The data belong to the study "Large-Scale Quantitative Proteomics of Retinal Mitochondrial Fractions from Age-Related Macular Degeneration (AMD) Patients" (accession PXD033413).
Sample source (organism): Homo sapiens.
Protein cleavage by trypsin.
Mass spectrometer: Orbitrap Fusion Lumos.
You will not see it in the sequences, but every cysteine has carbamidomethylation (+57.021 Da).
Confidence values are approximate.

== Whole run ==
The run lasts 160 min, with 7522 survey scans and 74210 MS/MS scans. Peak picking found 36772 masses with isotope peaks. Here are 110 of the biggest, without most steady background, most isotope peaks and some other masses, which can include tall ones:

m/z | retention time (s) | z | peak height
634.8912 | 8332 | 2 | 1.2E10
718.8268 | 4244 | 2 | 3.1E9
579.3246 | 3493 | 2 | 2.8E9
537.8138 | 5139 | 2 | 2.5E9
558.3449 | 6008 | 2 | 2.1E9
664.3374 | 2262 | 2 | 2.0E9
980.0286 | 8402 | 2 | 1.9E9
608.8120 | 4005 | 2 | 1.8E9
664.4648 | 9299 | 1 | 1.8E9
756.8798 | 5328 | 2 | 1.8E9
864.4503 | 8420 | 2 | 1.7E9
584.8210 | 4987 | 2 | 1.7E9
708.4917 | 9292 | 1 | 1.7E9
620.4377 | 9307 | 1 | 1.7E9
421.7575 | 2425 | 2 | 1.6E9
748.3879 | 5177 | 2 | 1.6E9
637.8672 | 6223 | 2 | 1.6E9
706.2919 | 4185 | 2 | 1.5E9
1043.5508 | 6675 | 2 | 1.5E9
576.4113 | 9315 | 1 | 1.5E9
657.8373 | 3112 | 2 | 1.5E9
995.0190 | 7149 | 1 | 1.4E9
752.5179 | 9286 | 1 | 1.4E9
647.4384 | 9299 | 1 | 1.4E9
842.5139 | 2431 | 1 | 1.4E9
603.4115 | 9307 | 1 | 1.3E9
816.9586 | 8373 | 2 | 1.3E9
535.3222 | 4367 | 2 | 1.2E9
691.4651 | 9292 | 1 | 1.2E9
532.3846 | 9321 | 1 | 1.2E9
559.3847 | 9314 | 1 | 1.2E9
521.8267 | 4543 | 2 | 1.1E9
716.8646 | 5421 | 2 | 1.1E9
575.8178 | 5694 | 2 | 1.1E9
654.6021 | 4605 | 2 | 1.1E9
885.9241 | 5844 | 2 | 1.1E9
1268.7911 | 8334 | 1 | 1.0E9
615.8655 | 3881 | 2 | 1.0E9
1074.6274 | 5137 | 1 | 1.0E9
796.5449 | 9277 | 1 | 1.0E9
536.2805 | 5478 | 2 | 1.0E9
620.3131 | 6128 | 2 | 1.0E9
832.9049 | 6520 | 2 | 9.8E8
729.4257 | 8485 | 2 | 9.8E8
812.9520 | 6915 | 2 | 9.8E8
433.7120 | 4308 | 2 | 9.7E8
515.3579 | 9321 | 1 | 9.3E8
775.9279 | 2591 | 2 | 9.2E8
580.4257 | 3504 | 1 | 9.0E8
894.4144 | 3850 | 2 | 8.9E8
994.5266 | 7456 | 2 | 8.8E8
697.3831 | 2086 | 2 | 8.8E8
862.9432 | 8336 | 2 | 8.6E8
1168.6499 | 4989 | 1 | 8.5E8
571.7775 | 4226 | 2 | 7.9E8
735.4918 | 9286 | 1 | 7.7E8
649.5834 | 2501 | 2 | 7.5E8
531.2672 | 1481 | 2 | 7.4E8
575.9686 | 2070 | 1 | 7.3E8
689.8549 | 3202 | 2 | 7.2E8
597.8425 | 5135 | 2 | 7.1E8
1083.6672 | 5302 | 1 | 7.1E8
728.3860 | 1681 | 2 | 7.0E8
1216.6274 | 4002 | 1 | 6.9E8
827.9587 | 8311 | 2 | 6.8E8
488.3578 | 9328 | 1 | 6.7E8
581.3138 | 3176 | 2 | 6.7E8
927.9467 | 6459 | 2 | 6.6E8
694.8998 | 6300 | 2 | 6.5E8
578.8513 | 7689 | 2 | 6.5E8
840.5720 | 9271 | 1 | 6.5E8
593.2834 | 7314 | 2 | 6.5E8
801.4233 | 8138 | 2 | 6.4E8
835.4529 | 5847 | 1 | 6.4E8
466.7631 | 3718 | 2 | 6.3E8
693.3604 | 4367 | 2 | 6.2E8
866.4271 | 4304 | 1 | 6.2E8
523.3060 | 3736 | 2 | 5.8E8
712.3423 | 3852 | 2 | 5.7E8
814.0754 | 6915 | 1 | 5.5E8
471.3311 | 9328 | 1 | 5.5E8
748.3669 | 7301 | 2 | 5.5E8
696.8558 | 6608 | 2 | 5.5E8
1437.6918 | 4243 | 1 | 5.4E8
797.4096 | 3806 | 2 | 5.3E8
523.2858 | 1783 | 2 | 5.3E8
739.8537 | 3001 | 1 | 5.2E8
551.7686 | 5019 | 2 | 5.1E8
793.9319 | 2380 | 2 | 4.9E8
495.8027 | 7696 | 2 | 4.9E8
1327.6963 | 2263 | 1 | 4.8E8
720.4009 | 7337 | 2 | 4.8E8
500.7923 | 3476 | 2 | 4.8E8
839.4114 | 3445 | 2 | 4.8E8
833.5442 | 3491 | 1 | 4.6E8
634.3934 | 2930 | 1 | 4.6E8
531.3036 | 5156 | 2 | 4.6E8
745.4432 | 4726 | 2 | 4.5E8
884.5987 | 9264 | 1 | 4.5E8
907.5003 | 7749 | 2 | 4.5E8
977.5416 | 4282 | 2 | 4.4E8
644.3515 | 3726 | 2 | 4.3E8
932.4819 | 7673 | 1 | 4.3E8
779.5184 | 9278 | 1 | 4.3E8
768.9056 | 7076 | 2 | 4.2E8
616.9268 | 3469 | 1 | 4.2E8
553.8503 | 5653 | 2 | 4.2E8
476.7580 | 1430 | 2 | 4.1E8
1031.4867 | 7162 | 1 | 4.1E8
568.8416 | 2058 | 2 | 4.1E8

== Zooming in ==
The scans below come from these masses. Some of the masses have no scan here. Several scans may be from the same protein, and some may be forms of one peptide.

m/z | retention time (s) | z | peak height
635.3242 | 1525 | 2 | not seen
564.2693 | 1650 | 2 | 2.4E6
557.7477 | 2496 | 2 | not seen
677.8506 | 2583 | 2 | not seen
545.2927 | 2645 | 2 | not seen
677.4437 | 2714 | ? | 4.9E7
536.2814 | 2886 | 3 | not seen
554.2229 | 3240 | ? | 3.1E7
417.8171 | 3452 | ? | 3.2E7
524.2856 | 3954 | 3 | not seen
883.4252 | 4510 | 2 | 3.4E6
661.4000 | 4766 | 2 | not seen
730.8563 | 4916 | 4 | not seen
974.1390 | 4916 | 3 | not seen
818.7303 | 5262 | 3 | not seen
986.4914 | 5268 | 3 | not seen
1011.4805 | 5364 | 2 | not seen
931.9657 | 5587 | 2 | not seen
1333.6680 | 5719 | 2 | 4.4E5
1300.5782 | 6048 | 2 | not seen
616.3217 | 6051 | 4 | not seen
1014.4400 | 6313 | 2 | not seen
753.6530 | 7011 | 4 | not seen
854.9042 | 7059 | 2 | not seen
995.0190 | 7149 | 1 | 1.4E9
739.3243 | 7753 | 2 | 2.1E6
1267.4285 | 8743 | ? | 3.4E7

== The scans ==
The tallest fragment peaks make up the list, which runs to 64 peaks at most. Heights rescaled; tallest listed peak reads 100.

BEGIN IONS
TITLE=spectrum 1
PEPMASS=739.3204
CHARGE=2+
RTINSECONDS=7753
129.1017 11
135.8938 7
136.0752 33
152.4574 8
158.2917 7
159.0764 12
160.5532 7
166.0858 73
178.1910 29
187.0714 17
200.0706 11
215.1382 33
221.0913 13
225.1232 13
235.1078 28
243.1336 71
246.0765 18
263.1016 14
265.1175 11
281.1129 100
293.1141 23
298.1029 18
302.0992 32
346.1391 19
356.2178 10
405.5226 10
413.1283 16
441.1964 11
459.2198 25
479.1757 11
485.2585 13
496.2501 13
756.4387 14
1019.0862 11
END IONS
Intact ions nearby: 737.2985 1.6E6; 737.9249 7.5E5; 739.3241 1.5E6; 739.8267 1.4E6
Peptide: IEIESFYEGEDF, 0.85; alternatively something unlisted, 0.15
Protein: Endoplasmic reticulum chaperone BiP (HSPA5, P11021)
Annotated peaks:
136.0752  immonium Y
159.0764  internal EG-CO
166.0858  y1
187.0714  internal EG
215.1382  a2
225.1232  b2-H2O
235.1078  internal SF
243.1336  b2
263.1016  y2-H2O
265.1175  internal YE-CO
281.1129  y2
293.1141  internal YE
302.0992  internal GED
356.2178  b3
479.1757  internal YEGE
485.2585  b4

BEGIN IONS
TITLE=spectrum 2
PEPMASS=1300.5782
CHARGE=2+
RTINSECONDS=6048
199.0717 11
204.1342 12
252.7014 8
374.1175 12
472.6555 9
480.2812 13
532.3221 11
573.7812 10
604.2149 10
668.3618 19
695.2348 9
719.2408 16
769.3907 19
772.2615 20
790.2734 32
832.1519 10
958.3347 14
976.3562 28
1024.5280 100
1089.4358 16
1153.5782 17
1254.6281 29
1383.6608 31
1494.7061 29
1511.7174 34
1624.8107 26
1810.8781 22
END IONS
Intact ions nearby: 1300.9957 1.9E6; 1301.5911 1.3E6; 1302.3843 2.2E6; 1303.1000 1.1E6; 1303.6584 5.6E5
Peptide: DTEDEEAWIQETEPSATSTYLGK, 0.99
Protein: Spectrin alpha chain, erythrocytic 1 (SPTA1, P02549)
Annotated peaks:
199.0717  b2-H2O
204.1342  y2
374.1175  internal EDE
480.2812  y4
668.3618  y6
719.2408  b6
772.2615  b7-H2O
790.2734  b7
958.3347  b8-H2O
976.3562  b8
1024.5280  y10
1089.4358  b9
1153.5782  y11
1254.6281  y12
1383.6608  y13
1494.7061  y14-NH3
1511.7174  y14
1624.8107  y15
1810.8781  y16

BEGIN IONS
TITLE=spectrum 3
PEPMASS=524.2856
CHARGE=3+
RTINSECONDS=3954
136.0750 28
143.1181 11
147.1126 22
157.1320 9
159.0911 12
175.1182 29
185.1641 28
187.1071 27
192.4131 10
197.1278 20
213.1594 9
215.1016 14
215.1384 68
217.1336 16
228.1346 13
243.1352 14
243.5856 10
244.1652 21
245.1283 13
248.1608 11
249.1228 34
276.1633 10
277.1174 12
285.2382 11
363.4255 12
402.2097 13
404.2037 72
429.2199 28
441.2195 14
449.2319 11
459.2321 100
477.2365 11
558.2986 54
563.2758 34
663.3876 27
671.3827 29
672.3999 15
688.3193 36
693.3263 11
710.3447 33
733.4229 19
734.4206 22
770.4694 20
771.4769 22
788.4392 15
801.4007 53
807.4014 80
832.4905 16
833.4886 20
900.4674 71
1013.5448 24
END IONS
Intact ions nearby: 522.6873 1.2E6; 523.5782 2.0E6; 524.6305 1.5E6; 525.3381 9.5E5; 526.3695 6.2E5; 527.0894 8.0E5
Peptide: KSDIDEIVLVGGS[Dehydrated]TR, 0.70; alternatively KSDIDEIVLVGGST[Dehydrated]R, 0.20
Too few site-determining ions to place the modification firmly.
Protein: Endoplasmic reticulum chaperone BiP (HSPA5, P11021)
Annotated peaks, taking the likeliest candidate:
175.1182  y1
276.1633  y2
402.2097  y4
441.2195  y5-H2O
459.2321  y5
558.2986  y6
671.3827  y7
688.3193  b6
801.4007  b7
900.4674  b8
1013.5448  b9

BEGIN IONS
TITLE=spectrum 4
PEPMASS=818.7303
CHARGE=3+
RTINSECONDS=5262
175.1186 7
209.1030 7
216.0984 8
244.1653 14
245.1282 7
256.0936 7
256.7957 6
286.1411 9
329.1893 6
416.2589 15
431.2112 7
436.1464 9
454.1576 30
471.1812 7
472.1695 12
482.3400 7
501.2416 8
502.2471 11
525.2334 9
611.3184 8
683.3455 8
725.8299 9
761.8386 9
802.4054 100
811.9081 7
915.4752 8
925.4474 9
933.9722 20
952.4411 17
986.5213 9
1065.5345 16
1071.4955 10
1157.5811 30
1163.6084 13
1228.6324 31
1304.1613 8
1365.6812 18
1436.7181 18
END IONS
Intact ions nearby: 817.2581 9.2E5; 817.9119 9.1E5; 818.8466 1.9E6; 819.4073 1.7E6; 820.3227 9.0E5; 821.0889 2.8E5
Peptide: QSDGTVPFWAHAGNAIPSSDQIR, 0.99
Protein: Protein ERGIC-53 (LMAN1, P49257)
Annotated peaks:
175.1186  y1
209.1030  internal AH
216.0984  b2
245.1282  internal PF
416.2589  y3
471.1812  b5-H2O
472.1695  b5-NH3
502.2471  internal PFWA
683.3455  y13²⁺
725.8299  b14-H2O²⁺
761.8386  b15-NH3²⁺
802.4054  y7
811.9081  y15²⁺
915.4752  y8
925.4474  y17-NH3²⁺
933.9722  y17²⁺
986.5213  y9
1071.4955  b10-H2O
1157.5811  y11
1228.6324  y12
1365.6812  y13
1436.7181  y14

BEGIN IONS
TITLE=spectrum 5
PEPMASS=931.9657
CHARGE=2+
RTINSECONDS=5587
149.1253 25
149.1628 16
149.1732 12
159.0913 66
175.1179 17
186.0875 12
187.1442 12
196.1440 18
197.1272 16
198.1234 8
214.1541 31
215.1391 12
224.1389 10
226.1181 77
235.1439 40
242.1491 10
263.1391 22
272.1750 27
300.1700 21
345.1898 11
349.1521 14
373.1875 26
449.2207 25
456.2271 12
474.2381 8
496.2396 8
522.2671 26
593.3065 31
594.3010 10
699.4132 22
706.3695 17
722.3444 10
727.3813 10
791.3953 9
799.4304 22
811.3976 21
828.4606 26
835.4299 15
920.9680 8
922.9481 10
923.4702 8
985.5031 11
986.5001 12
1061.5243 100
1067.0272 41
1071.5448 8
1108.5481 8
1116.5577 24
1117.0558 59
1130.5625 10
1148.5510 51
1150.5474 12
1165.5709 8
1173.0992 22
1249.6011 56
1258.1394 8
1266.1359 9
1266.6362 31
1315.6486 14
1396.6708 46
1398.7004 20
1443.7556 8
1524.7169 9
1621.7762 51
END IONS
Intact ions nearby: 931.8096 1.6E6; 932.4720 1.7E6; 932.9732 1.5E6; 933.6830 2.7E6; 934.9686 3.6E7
Peptide: QLPQFTSPELEAPYSR, 0.99
Protein: Vacuolar fusion protein MON1 homolog B (MON1B, Q7L1V2)
Annotated peaks:
175.1179  y1
214.1541  a2
224.1389  b2-H2O
242.1491  b2
373.1875  internal PQF
522.2671  y4
593.3065  y5
722.3444  y6
811.3976  y14²⁺
835.4299  y7
922.9481  p-H2O²⁺
1061.5243  y9
1130.5625  y10-H2O
1148.5510  y10
1249.6011  y11
1396.6708  y12
1524.7169  y13
1621.7762  y14

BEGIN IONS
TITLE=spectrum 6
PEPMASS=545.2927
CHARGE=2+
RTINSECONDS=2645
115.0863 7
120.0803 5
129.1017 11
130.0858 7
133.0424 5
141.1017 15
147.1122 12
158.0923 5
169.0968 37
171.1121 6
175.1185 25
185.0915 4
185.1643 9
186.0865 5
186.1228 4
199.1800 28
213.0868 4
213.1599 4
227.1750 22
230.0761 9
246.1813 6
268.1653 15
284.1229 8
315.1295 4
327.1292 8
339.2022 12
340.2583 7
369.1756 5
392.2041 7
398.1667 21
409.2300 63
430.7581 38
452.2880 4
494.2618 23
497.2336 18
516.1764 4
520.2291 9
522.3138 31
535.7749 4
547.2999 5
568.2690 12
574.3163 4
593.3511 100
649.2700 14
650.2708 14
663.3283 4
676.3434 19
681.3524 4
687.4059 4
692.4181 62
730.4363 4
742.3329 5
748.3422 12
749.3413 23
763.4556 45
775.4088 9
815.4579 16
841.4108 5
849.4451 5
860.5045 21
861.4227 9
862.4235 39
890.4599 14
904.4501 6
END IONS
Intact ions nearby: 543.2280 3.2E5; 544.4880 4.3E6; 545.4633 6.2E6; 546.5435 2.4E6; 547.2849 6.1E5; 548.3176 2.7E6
Peptide: GGDPAVALPHR, 0.99
Protein: Protein ERGIC-53 (LMAN1, P49257)
Annotated peaks:
141.1017  internal PA-CO
158.0923  y1-NH3
169.0968  internal PA
171.1121  internal AV
175.1185  y1
185.0915  internal DP-CO
213.0868  internal DP
230.0761  b3
268.1653  internal PAV
284.1229  internal DPA
327.1292  b4
339.2022  internal PAVA
392.2041  y3-NH3
398.1667  b5
409.2300  y3
430.7581  y8²⁺
452.2880  internal PAVAL
497.2336  b6
522.3138  y4
568.2690  b7
593.3511  y5
681.3524  b8
692.4181  y6
763.4556  y7
860.5045  y8

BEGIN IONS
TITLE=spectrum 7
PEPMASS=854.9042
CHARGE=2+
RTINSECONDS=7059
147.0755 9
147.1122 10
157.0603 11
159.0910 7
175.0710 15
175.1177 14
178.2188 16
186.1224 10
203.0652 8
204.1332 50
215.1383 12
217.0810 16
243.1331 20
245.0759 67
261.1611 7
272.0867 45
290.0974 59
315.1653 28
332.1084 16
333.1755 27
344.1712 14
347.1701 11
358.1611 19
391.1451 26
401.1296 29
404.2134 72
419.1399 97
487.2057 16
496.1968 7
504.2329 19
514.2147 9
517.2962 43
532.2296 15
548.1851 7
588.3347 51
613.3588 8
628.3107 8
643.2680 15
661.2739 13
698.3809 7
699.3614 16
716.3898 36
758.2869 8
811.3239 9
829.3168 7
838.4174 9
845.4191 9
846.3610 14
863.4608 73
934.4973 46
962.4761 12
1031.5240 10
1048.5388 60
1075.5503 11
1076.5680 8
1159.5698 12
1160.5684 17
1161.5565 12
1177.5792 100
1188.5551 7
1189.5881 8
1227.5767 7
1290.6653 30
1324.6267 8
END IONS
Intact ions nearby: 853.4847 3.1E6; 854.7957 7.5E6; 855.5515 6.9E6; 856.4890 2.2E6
Peptide: SSDEIENAFQALAEGK, 0.99
Protein: Spectrin alpha chain, erythrocytic 1 (SPTA1, P02549)
Annotated peaks:
147.0755  a2
147.1122  y1
157.0603  b2-H2O
175.0710  b2
186.1224  y2-H2O
203.0652  internal SD
204.1332  y2
215.1383  internal EI-CO
217.0810  internal DE-CO
243.1331  internal EI
245.0759  internal DE
272.0867  b3-H2O
290.0974  b3
315.1653  y3-H2O
332.1084  internal SDE
333.1755  y3
347.1701  internal AFQ
358.1611  internal DEI
391.1451  a4
401.1296  b4-H2O
404.2134  y4
419.1399  b4
487.2057  internal DEIE
514.2147  b5-H2O
517.2962  y5
588.3347  y6
698.3809  y7-H2O
699.3614  y7-NH3
716.3898  y7
758.2869  b7-NH3
829.3168  b8-NH3
863.4608  y8
934.4973  y9
1048.5388  y10
1159.5698  y11-H2O
1160.5684  y11-H2O isotope
1177.5792  y11
1290.6653  y12

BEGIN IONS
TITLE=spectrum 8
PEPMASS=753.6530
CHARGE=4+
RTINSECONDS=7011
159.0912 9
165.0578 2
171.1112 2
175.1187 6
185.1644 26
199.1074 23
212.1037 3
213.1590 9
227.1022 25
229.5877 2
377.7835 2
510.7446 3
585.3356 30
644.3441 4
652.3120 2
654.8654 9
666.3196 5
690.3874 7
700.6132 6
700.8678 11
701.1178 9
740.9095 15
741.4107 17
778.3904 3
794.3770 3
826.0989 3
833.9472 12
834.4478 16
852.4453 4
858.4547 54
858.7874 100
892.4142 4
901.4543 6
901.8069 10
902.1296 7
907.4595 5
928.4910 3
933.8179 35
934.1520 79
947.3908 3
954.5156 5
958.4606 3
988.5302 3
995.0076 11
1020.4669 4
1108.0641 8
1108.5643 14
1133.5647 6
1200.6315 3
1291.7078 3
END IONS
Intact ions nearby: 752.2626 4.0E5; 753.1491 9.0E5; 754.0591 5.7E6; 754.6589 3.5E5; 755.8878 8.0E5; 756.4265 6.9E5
Peptide: VLPEPPRAEDQLWTAPELLRDPALER, 0.90
Protein: Retinal guanylyl cyclase 1 (GUCY2D, Q02846)
Annotated peaks:
159.0912  immonium W
175.1187  y1
185.1644  a2
213.1590  b2
585.3356  y5
654.8654  y11²⁺
666.3196  internal PPRAED
690.3874  y12²⁺
700.6132  y24⁴⁺
700.8678  y24⁴⁺ isotope
701.1178  y24⁴⁺ 2nd isotope
740.9095  y13²⁺
741.4107  y13²⁺ isotope
826.0989  y21³⁺
833.9472  y14²⁺
834.4478  y14²⁺ isotope
852.4453  b15²⁺
858.4547  y22³⁺
858.7874  y22³⁺ isotope
933.8179  y24³⁺
934.1520  y24³⁺ isotope
954.5156  y16²⁺
1291.7078  y11-NH3

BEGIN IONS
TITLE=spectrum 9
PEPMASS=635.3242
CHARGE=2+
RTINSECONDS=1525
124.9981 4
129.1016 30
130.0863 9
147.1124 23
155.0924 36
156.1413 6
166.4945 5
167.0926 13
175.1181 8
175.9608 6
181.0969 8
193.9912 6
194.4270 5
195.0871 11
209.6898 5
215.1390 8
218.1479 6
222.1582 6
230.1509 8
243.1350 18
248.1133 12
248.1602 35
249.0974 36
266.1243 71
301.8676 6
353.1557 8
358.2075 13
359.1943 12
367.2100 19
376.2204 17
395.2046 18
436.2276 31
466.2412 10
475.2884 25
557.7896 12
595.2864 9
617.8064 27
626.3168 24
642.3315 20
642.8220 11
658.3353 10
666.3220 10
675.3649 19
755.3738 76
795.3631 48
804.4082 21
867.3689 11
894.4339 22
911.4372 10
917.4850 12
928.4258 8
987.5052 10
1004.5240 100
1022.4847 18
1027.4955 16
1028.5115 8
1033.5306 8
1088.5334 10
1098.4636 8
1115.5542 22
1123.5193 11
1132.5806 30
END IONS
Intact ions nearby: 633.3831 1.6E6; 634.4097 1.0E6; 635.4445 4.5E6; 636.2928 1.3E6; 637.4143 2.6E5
Peptide: HQSLEAEVQTK, 0.99
Protein: Spectrin alpha chain, erythrocytic 1 (SPTA1, P02549)
Annotated peaks:
129.1016  y1-H2O
130.0863  y1-NH3
147.1124  y1
215.1390  internal LE-CO
230.1509  y2-H2O
243.1350  internal LE
248.1133  b2-H2O
248.1602  y2
249.0974  b2-NH3
266.1243  b2
353.1557  b3
358.2075  y3-H2O
359.1943  y3-NH3
376.2204  y3
466.2412  b4
475.2884  y4
557.7896  y10-H2O²⁺
595.2864  b5
626.3168  p-H2O²⁺
658.3353  y6-NH3
666.3220  b6
675.3649  y6
795.3631  b7
804.4082  y7
894.4339  b8
917.4850  y8
987.5052  y9-NH3
1004.5240  y9
1022.4847  b9
1115.5542  y10-NH3
1132.5806  y10

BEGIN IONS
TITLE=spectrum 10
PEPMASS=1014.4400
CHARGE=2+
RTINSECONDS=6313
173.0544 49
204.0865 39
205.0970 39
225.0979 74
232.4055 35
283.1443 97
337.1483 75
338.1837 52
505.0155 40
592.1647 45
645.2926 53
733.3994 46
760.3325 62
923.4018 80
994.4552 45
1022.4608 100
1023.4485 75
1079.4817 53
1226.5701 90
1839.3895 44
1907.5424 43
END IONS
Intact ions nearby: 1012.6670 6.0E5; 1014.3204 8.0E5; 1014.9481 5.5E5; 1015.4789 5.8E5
Peptide: SHLSGYDYVGFTNSYFGN, 0.99
Protein: Spectrin alpha chain, erythrocytic 1 (SPTA1, P02549)
Annotated peaks:
173.0544  y2-NH3
205.0970  internal GF
225.0979  b2
337.1483  y3
338.1837  b3
645.2926  b6
760.3325  b7
923.4018  b8
1022.4608  b9
1079.4817  b10
1226.5701  b11

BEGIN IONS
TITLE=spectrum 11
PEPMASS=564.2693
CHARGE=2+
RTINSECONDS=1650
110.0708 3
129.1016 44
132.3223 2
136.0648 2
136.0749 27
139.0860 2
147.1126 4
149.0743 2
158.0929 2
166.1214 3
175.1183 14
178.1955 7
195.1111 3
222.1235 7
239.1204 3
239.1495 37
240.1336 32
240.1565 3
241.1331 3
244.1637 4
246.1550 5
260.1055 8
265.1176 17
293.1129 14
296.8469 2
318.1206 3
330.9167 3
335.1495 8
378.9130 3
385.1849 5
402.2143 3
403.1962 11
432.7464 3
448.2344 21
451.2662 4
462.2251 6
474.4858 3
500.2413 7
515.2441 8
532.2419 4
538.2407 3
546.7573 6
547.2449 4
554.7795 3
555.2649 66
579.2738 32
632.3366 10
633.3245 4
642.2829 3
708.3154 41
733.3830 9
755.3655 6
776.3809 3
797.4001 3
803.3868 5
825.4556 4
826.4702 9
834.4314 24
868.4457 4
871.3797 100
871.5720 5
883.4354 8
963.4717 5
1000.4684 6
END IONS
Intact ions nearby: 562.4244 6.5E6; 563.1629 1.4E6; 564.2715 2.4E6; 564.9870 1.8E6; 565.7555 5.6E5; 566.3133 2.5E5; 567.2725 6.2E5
Peptide: QKYEMLCR, 0.99
Protein: Prolyl 4-hydroxylase subunit alpha-1 (P4HA1, P13674)
Annotated peaks:
136.0749  immonium Y
158.0929  y1-NH3
175.1183  y1
239.1495  b2-H2O
240.1336  b2-NH3
265.1176  internal YE-CO
293.1129  internal YE
318.1206  y2-NH3
335.1495  y2
402.2143  b3-H2O
403.1962  b3-NH3
448.2344  y3
500.2413  y7²⁺
532.2419  b4-NH3
555.2649  p-H2O²⁺
579.2738  y4
708.3154  y5
871.3797  y6

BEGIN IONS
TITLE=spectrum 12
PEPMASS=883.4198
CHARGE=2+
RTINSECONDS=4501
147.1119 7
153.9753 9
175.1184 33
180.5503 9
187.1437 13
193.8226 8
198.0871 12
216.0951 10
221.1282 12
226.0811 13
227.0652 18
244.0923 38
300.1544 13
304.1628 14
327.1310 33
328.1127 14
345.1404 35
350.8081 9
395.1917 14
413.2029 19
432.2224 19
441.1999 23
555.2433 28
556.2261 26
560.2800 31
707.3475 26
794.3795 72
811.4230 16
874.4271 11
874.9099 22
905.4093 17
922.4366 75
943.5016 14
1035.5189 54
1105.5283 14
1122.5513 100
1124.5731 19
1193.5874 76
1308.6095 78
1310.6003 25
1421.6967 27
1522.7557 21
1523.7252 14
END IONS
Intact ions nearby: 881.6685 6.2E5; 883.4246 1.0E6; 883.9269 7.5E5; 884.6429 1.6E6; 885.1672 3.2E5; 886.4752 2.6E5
Peptide: QDTLDASLQSFQQER, 0.99
Protein: Spectrin alpha chain, erythrocytic 1 (SPTA1, P02549)
Annotated peaks:
175.1184  y1
216.0951  a2
226.0811  b2-H2O
227.0652  b2-NH3
244.0923  b2
300.1544  internal LDA
304.1628  y2
327.1310  b3-H2O
328.1127  b3-NH3
345.1404  b3
432.2224  y3
441.1999  b4-NH3
555.2433  b5-H2O
556.2261  b5-NH3
560.2800  y4
707.3475  y5
794.3795  y6
874.9099  p-NH3²⁺
905.4093  y7-NH3
922.4366  y7
1035.5189  y8
1105.5283  y9-NH3
1122.5513  y9
1193.5874  y10
1308.6095  y11
1421.6967  y12
1522.7557  y13

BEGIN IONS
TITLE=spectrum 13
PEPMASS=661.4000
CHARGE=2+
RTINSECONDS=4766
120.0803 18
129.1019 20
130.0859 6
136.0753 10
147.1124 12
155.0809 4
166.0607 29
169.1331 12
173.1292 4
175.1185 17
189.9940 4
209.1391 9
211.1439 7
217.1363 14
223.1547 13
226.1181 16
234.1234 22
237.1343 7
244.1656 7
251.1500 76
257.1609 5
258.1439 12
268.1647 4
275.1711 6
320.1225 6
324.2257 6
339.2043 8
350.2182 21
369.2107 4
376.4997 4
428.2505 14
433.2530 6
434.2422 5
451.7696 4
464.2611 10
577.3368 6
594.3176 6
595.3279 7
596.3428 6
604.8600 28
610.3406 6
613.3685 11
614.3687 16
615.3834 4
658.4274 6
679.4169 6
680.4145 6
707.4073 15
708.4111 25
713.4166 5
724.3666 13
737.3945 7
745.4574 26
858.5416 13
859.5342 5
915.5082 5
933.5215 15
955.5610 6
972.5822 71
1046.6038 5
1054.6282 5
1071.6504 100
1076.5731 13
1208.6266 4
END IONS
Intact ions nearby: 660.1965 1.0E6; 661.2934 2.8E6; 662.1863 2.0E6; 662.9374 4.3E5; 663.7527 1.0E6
Peptide: IHVNLSTVGILR, 0.99
Protein: Retinal guanylyl cyclase 1 (GUCY2D, Q02846)
Annotated peaks:
175.1185  y1
209.1391  internal HV-CO
223.1547  a2
237.1343  internal HV
251.1500  b2
258.1439  internal TVG
350.2182  b3
464.2611  b4
596.3428  y11-NH3²⁺
604.8600  y11²⁺
658.4274  y6
745.4574  y7
858.5416  y8
955.5610  y9-NH3
972.5822  y9
1054.6282  y10-NH3
1071.6504  y10

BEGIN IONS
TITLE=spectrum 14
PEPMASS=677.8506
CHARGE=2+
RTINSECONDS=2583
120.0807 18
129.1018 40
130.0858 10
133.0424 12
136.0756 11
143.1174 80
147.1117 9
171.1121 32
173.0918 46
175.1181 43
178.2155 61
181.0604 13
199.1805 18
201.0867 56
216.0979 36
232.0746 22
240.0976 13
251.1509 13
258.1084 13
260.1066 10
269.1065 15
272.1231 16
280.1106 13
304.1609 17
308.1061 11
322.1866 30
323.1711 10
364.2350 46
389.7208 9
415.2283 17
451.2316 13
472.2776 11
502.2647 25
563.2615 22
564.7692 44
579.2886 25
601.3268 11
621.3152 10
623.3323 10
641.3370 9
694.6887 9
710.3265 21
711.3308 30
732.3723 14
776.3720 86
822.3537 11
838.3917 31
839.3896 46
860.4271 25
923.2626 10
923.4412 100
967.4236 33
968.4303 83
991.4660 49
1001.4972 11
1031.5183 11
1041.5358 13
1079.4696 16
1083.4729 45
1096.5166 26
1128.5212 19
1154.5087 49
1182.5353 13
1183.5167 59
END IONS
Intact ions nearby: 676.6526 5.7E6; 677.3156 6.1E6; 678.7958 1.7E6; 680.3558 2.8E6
Peptide: LLHMQMVSGPNK, 0.99
Protein: Retinal guanylyl cyclase 1 (GUCY2D, Q02846)
Annotated peaks:
129.1018  y1-H2O
130.0858  y1-NH3
147.1117  y1
199.1805  a2
364.2350  b3
415.2283  y4
502.2647  y5
564.7692  y10²⁺
601.3268  y6
621.3152  y11²⁺
623.3323  b5
732.3723  y7
860.4271  y8
923.4412  b8-NH3
991.4660  y9
1128.5212  y10
Further peaks fit a co-eluting peptide: GISQEQMQEFR/2 at m/z 676.82, with b2 171.1121, y1 175.1181, y2 322.1866, y3 451.2316, y4 579.2886, y5 710.3265, y6 838.3917, y7 967.4236

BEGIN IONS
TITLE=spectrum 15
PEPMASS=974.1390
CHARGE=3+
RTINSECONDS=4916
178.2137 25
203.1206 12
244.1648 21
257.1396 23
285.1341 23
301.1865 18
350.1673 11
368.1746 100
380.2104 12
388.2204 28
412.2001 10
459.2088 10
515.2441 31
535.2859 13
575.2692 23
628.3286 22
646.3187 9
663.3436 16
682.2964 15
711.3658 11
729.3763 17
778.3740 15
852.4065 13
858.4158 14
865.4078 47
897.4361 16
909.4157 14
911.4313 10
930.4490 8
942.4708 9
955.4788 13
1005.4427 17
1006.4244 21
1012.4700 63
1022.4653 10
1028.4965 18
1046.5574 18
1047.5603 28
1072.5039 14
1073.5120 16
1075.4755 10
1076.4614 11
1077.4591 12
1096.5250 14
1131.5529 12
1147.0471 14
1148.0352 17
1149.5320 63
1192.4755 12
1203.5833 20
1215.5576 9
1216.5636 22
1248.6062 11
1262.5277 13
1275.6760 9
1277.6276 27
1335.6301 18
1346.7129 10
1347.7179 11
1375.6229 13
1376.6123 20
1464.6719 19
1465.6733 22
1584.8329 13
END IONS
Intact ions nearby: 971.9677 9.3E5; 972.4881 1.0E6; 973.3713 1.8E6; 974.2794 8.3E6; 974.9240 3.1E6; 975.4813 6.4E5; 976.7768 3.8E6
Peptide: MVHFLTHYADKIESVHFSDQFSGPK, 0.99
Protein: PAT complex subunit CCDC47 (CCDC47, Q96A33)
Annotated peaks:
203.1206  a2
244.1648  y2
257.1396  internal HF-CO
285.1341  internal HF
301.1865  y3
350.1673  b3-H2O
368.1746  b3
388.2204  y4
515.2441  b4
535.2859  y5
575.2692  y10²⁺
628.3286  b5
646.3187  y6-NH3
663.3436  y6
711.3658  b6-H2O
729.3763  b6
778.3740  y7
865.4078  y8
897.4361  y23³⁺
1012.4700  y9
1028.4965  b17²⁺
1096.5250  y19²⁺
1147.0471  y20²⁺
1149.5320  y10
1203.5833  y21²⁺
1215.5576  b10
1248.6062  y11
1335.6301  y12
1464.6719  y13
1465.6733  y13 isotope

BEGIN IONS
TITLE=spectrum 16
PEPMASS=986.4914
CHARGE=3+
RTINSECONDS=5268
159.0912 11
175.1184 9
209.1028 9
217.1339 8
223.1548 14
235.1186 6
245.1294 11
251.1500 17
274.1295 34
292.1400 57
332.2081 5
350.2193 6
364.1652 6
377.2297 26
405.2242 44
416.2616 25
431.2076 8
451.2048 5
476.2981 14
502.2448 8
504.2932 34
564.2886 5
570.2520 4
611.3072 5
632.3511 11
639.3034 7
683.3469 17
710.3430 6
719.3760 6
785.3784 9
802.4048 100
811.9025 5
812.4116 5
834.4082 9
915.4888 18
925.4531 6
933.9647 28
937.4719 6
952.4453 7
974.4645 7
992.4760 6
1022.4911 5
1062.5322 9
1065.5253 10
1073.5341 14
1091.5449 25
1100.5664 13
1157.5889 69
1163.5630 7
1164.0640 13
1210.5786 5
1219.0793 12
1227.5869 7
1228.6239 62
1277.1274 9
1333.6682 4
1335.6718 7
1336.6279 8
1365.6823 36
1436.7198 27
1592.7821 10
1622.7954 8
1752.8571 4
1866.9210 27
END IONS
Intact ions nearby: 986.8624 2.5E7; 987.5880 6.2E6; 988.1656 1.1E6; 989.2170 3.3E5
Compared with scan 4, the neutral mass is about 503.28 Da heavier. Shared peaks include scan 4's y8, y11, y12, y13, y13²⁺, y14, y15²⁺ and y17²⁺. Moved by the same mass: scan 4's b2 to 719.3760 (b7 here).
Peptide: GPHLVQSDGTVPFWAHAGNAIPSSDQIR, 0.99
Protein: Protein ERGIC-53 (LMAN1, P49257)
Annotated peaks:
159.0912  immonium W
175.1184  y1
209.1028  internal AH
217.1339  internal PF-CO
223.1548  internal HL-CO
235.1186  internal PH
245.1294  internal PF
251.1500  internal HL
274.1295  b3-H2O
292.1400  b3
350.2193  internal HLV
377.2297  a4
405.2242  b4
416.2616  y3
431.2076  internal PFW
476.2981  a5
502.2448  internal PFWA
504.2932  b5
632.3511  b6
639.3034  internal PFWAH
683.3469  y13²⁺
710.3430  internal PFWAHA
719.3760  b7
785.3784  y7-NH3
802.4048  y7
811.9025  y15²⁺
812.4116  y15²⁺ isotope
834.4082  b8
915.4888  y8
925.4531  y17-NH3²⁺
933.9647  y17²⁺
974.4645  b10-H2O
992.4760  b10
1062.5322  y20²⁺
1073.5341  b11-H2O
1091.5449  b11
1100.5664  y10
1157.5889  y11
1163.5630  y22²⁺
1164.0640  y22²⁺ isotope
1219.0793  y23-NH3²⁺
1227.5869  y23²⁺
1228.6239  y12
1277.1274  y24²⁺
1333.6682  y25²⁺
1335.6718  b13
1365.6823  y13
1436.7198  y14
1592.7821  b15
1622.7954  y15
1752.8571  y16-NH3
1866.9210  y17

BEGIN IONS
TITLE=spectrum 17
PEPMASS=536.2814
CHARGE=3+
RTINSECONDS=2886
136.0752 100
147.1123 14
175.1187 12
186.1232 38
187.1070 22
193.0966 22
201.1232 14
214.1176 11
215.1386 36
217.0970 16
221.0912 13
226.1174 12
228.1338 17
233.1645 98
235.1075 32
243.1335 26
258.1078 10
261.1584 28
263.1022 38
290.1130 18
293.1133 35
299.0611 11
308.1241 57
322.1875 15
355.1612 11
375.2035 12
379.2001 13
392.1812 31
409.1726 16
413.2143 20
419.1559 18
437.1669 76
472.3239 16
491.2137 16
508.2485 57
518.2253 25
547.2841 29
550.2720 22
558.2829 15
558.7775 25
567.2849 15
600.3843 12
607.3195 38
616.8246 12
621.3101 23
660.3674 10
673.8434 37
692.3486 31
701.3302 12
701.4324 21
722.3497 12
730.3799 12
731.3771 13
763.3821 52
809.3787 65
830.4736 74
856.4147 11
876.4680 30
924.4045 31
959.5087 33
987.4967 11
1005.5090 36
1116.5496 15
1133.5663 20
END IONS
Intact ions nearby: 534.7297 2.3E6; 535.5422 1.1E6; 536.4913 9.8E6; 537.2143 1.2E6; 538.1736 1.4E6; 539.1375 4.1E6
Peptide: FLNVQELAAAHHEK, 0.99
Protein: Spectrin alpha chain, erythrocytic 1 (SPTA1, P02549)
Annotated peaks:
147.1123  y1
214.1176  internal AAA
233.1645  a2
261.1584  b2
375.2035  b3
413.2143  y3
550.2720  y4
558.2829  y10-H2O²⁺
558.7775  y10-NH3²⁺
567.2849  y10²⁺
616.8246  y11²⁺
621.3101  y5
673.8434  y12²⁺
692.3486  y6
722.3497  b13-NH3²⁺
730.3799  y13²⁺
731.3771  b6
763.3821  y7
876.4680  y8
987.4967  y9-H2O
1005.5090  y9
1116.5496  y10-NH3
1133.5663  y10

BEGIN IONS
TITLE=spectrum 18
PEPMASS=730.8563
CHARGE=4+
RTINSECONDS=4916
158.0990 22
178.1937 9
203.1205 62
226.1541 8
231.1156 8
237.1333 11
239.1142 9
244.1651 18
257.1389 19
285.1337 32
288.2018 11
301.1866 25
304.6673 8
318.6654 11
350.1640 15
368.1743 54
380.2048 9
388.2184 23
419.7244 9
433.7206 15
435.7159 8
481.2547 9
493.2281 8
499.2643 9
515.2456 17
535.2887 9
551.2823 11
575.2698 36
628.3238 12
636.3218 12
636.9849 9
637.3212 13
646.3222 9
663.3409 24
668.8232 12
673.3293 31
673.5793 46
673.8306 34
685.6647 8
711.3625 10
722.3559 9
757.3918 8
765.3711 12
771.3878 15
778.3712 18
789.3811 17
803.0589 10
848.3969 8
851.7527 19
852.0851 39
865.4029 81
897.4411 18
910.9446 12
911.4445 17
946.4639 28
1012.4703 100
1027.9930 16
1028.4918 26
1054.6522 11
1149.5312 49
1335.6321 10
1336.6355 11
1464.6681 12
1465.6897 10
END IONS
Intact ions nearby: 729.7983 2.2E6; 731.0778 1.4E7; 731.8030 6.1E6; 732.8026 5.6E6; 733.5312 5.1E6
Same neutral mass as scan 15, in a different charge state and at about the same time. The peaks in common include scan 15's y7, y8, y9, y10, y10²⁺, y12, y13 and y23³⁺.
Peptide: MVHFLTHYADKIESVHFSDQFSGPK, 0.99
Protein: PAT complex subunit CCDC47 (CCDC47, Q96A33)
Annotated peaks:
203.1205  a2
226.1541  y2-H2O
231.1156  b2
237.1333  internal VH
239.1142  internal TH
244.1651  y2
257.1389  internal HF-CO
285.1337  internal HF
301.1866  y3
350.1640  b3-H2O
368.1743  b3
388.2184  y4
433.7206  b7²⁺
499.2643  internal HFLT
515.2456  b4
535.2887  y5
575.2698  y10²⁺
628.3238  b5
636.9849  b16³⁺
637.3212  b16³⁺ isotope
646.3222  y6-NH3
663.3409  y6
673.3293  y23⁴⁺
673.5793  y23⁴⁺ isotope
673.8306  y23⁴⁺ 2nd isotope
685.6647  y18³⁺
711.3625  b6-H2O
778.3712  y7
789.3811  y14²⁺
851.7527  y22³⁺
852.0851  y22³⁺ isotope
865.4029  y8
897.4411  y23³⁺
910.9446  y16²⁺
911.4445  y16²⁺ isotope
946.4639  y17²⁺
1012.4703  y9
1027.9930  y18²⁺
1028.4918  y18²⁺ isotope
1149.5312  y10
1335.6321  y12
1336.6355  y23-H2O²⁺
1464.6681  y13

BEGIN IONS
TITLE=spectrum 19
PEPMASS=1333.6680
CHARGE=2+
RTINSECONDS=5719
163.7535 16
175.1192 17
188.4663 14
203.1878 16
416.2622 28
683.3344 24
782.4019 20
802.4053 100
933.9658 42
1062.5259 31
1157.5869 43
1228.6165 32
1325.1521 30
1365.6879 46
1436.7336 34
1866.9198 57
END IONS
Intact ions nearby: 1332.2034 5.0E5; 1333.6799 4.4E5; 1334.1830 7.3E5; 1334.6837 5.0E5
Against scan 4, this peptide measures about 212.15 Da heavier. Recurring here: that scan's y1, y3, y7, y11, y12, y13, y14 and y17²⁺.
Peptide: LVQSDGTVPFWAHAGNAIPSSDQIR, 0.90
Protein: Protein ERGIC-53 (LMAN1, P49257)
Annotated peaks:
175.1192  y1
416.2622  y3
782.4019  b8-H2O
802.4053  y7
933.9658  y17²⁺
1062.5259  y20²⁺
1157.5869  y11
1228.6165  y12
1325.1521  p-NH3²⁺
1365.6879  y13
1436.7336  y14
1866.9198  y17

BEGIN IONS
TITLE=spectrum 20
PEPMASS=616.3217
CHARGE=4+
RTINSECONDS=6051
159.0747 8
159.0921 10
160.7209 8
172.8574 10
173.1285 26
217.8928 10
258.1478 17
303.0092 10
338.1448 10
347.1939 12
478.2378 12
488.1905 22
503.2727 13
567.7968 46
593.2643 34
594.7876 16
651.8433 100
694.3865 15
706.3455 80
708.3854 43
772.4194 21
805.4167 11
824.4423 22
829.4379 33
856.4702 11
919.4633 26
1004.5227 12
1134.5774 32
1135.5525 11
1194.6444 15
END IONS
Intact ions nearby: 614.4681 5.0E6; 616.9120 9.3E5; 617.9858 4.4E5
Peptide: RLEGELVAHEPAIQNVLDMAEK, 0.90
Protein: Spectrin alpha chain, erythrocytic 1 (SPTA1, P02549)
Annotated peaks:
258.1478  y2-H2O
338.1448  internal AHE
347.1939  y3
478.2378  y4
503.2727  b9²⁺
567.7968  b10²⁺
593.2643  y5
651.8433  b12²⁺
706.3455  y6
708.3854  b13²⁺
772.4194  b14²⁺
805.4167  y7
829.4379  b15²⁺
919.4633  y8
1134.5774  b10

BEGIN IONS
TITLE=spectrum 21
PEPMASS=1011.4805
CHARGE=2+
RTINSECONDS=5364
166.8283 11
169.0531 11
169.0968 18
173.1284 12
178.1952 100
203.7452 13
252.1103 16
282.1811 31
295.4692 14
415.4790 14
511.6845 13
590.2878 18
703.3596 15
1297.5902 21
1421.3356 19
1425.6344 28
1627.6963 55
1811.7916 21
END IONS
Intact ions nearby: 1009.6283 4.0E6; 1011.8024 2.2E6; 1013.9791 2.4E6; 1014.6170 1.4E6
Peptide: LPAISDQDMNAYLAEQSR, 0.90
Protein: Plexin-A2 (PLXNA2, O75051)
Annotated peaks:
169.0968  internal PA
282.1811  b3
590.2878  y5
703.3596  y6
1297.5902  y11
1425.6344  y12
1627.6963  y14
1811.7916  y16

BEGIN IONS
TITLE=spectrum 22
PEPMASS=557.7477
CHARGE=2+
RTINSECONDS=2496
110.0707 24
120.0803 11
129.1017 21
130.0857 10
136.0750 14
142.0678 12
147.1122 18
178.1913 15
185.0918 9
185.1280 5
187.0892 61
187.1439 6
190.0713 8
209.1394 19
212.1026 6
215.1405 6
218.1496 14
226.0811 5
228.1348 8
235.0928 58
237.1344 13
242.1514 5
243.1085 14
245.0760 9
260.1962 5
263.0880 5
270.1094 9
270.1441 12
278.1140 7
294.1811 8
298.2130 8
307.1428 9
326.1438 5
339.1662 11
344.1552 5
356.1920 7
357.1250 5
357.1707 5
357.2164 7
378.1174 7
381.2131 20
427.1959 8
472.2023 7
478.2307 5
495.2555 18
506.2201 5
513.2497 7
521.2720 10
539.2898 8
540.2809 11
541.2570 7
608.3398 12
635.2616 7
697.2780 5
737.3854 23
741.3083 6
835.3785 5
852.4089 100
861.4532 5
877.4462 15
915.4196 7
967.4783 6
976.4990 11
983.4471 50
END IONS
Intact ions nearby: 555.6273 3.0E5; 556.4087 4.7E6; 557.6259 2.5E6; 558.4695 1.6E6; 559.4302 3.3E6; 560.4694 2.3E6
Peptide: MMDEINYAK, 0.99
Protein: Stromal interaction molecule 2 (STIM2, Q9P246)
Annotated peaks:
129.1017  y1-H2O
130.0857  y1-NH3
136.0750  immonium Y
147.1122  y1
218.1496  y2
228.1348  internal IN
235.0928  a2
245.0760  b2-H2O
263.0880  b2
278.1140  internal NY
378.1174  b3
381.2131  y3
472.2023  internal DEIN
478.2307  y4-NH3
495.2555  y4
608.3398  y5
737.3854  y6
835.3785  y7-NH3
852.4089  y7
983.4471  y8

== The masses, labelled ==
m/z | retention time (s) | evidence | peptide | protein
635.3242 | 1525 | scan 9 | HQSLEAEVQTK | SPTA1
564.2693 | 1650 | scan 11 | QKYEMLCR | P4HA1
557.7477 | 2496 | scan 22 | MMDEINYAK | STIM2
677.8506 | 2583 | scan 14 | LLHMQMVSGPNK | GUCY2D
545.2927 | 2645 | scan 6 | GGDPAVALPHR | LMAN1
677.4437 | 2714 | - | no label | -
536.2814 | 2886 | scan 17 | FLNVQELAAAHHEK | SPTA1
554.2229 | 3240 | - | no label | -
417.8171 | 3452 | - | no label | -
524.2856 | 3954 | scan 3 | KSDIDEIVLVGGS[Dehydrated]TR (site uncertain) | HSPA5
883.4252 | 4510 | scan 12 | QDTLDASLQSFQQER | SPTA1
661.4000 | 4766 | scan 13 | IHVNLSTVGILR | GUCY2D
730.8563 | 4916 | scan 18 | MVHFLTHYADKIESVHFSDQFSGPK | CCDC47
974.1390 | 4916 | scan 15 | MVHFLTHYADKIESVHFSDQFSGPK | CCDC47
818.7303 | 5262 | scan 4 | QSDGTVPFWAHAGNAIPSSDQIR | LMAN1
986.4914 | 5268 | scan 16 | GPHLVQSDGTVPFWAHAGNAIPSSDQIR | LMAN1
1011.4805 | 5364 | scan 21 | LPAISDQDMNAYLAEQSR | PLXNA2
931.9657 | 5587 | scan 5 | QLPQFTSPELEAPYSR | MON1B
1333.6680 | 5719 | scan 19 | LVQSDGTVPFWAHAGNAIPSSDQIR | LMAN1
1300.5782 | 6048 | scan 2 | DTEDEEAWIQETEPSATSTYLGK | SPTA1
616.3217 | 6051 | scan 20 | RLEGELVAHEPAIQNVLDMAEK | SPTA1
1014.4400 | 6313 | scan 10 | SHLSGYDYVGFTNSYFGN | SPTA1
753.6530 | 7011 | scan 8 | VLPEPPRAEDQLWTAPELLRDPALER | GUCY2D
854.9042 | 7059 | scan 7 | SSDEIENAFQALAEGK | SPTA1
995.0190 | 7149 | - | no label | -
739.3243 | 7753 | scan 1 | IEIESFYEGEDF | HSPA5
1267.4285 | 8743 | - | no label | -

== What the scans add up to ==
- Scans 1 and 3: 2 peptides of Endoplasmic reticulum chaperone BiP (HSPA5, P11021). These scans cover residues 307-318 and 353-367 of its 654 residues.
- Scans 2, 7, 9, 10, 12, 17 and 20: 7 peptides of Spectrin alpha chain, erythrocytic 1 (SPTA1, P02549). These scans cover residues 94-104, 801-823, 1695-1708, 1757-1778, 1970-1984, 2353-2368 and 2402-2419 of its 2419 residues.
- Scans 4, 6, 16 and 19: 4 peptides of Protein ERGIC-53 (LMAN1, P49257). These scans cover residues 34-44 and 54-81 of its 510 residues.
- Scans 8, 13 and 14: 3 peptides of Retinal guanylyl cyclase 1 (GUCY2D, Q02846). These scans cover residues 491-502, 696-721 and 1018-1029 of its 1103 residues.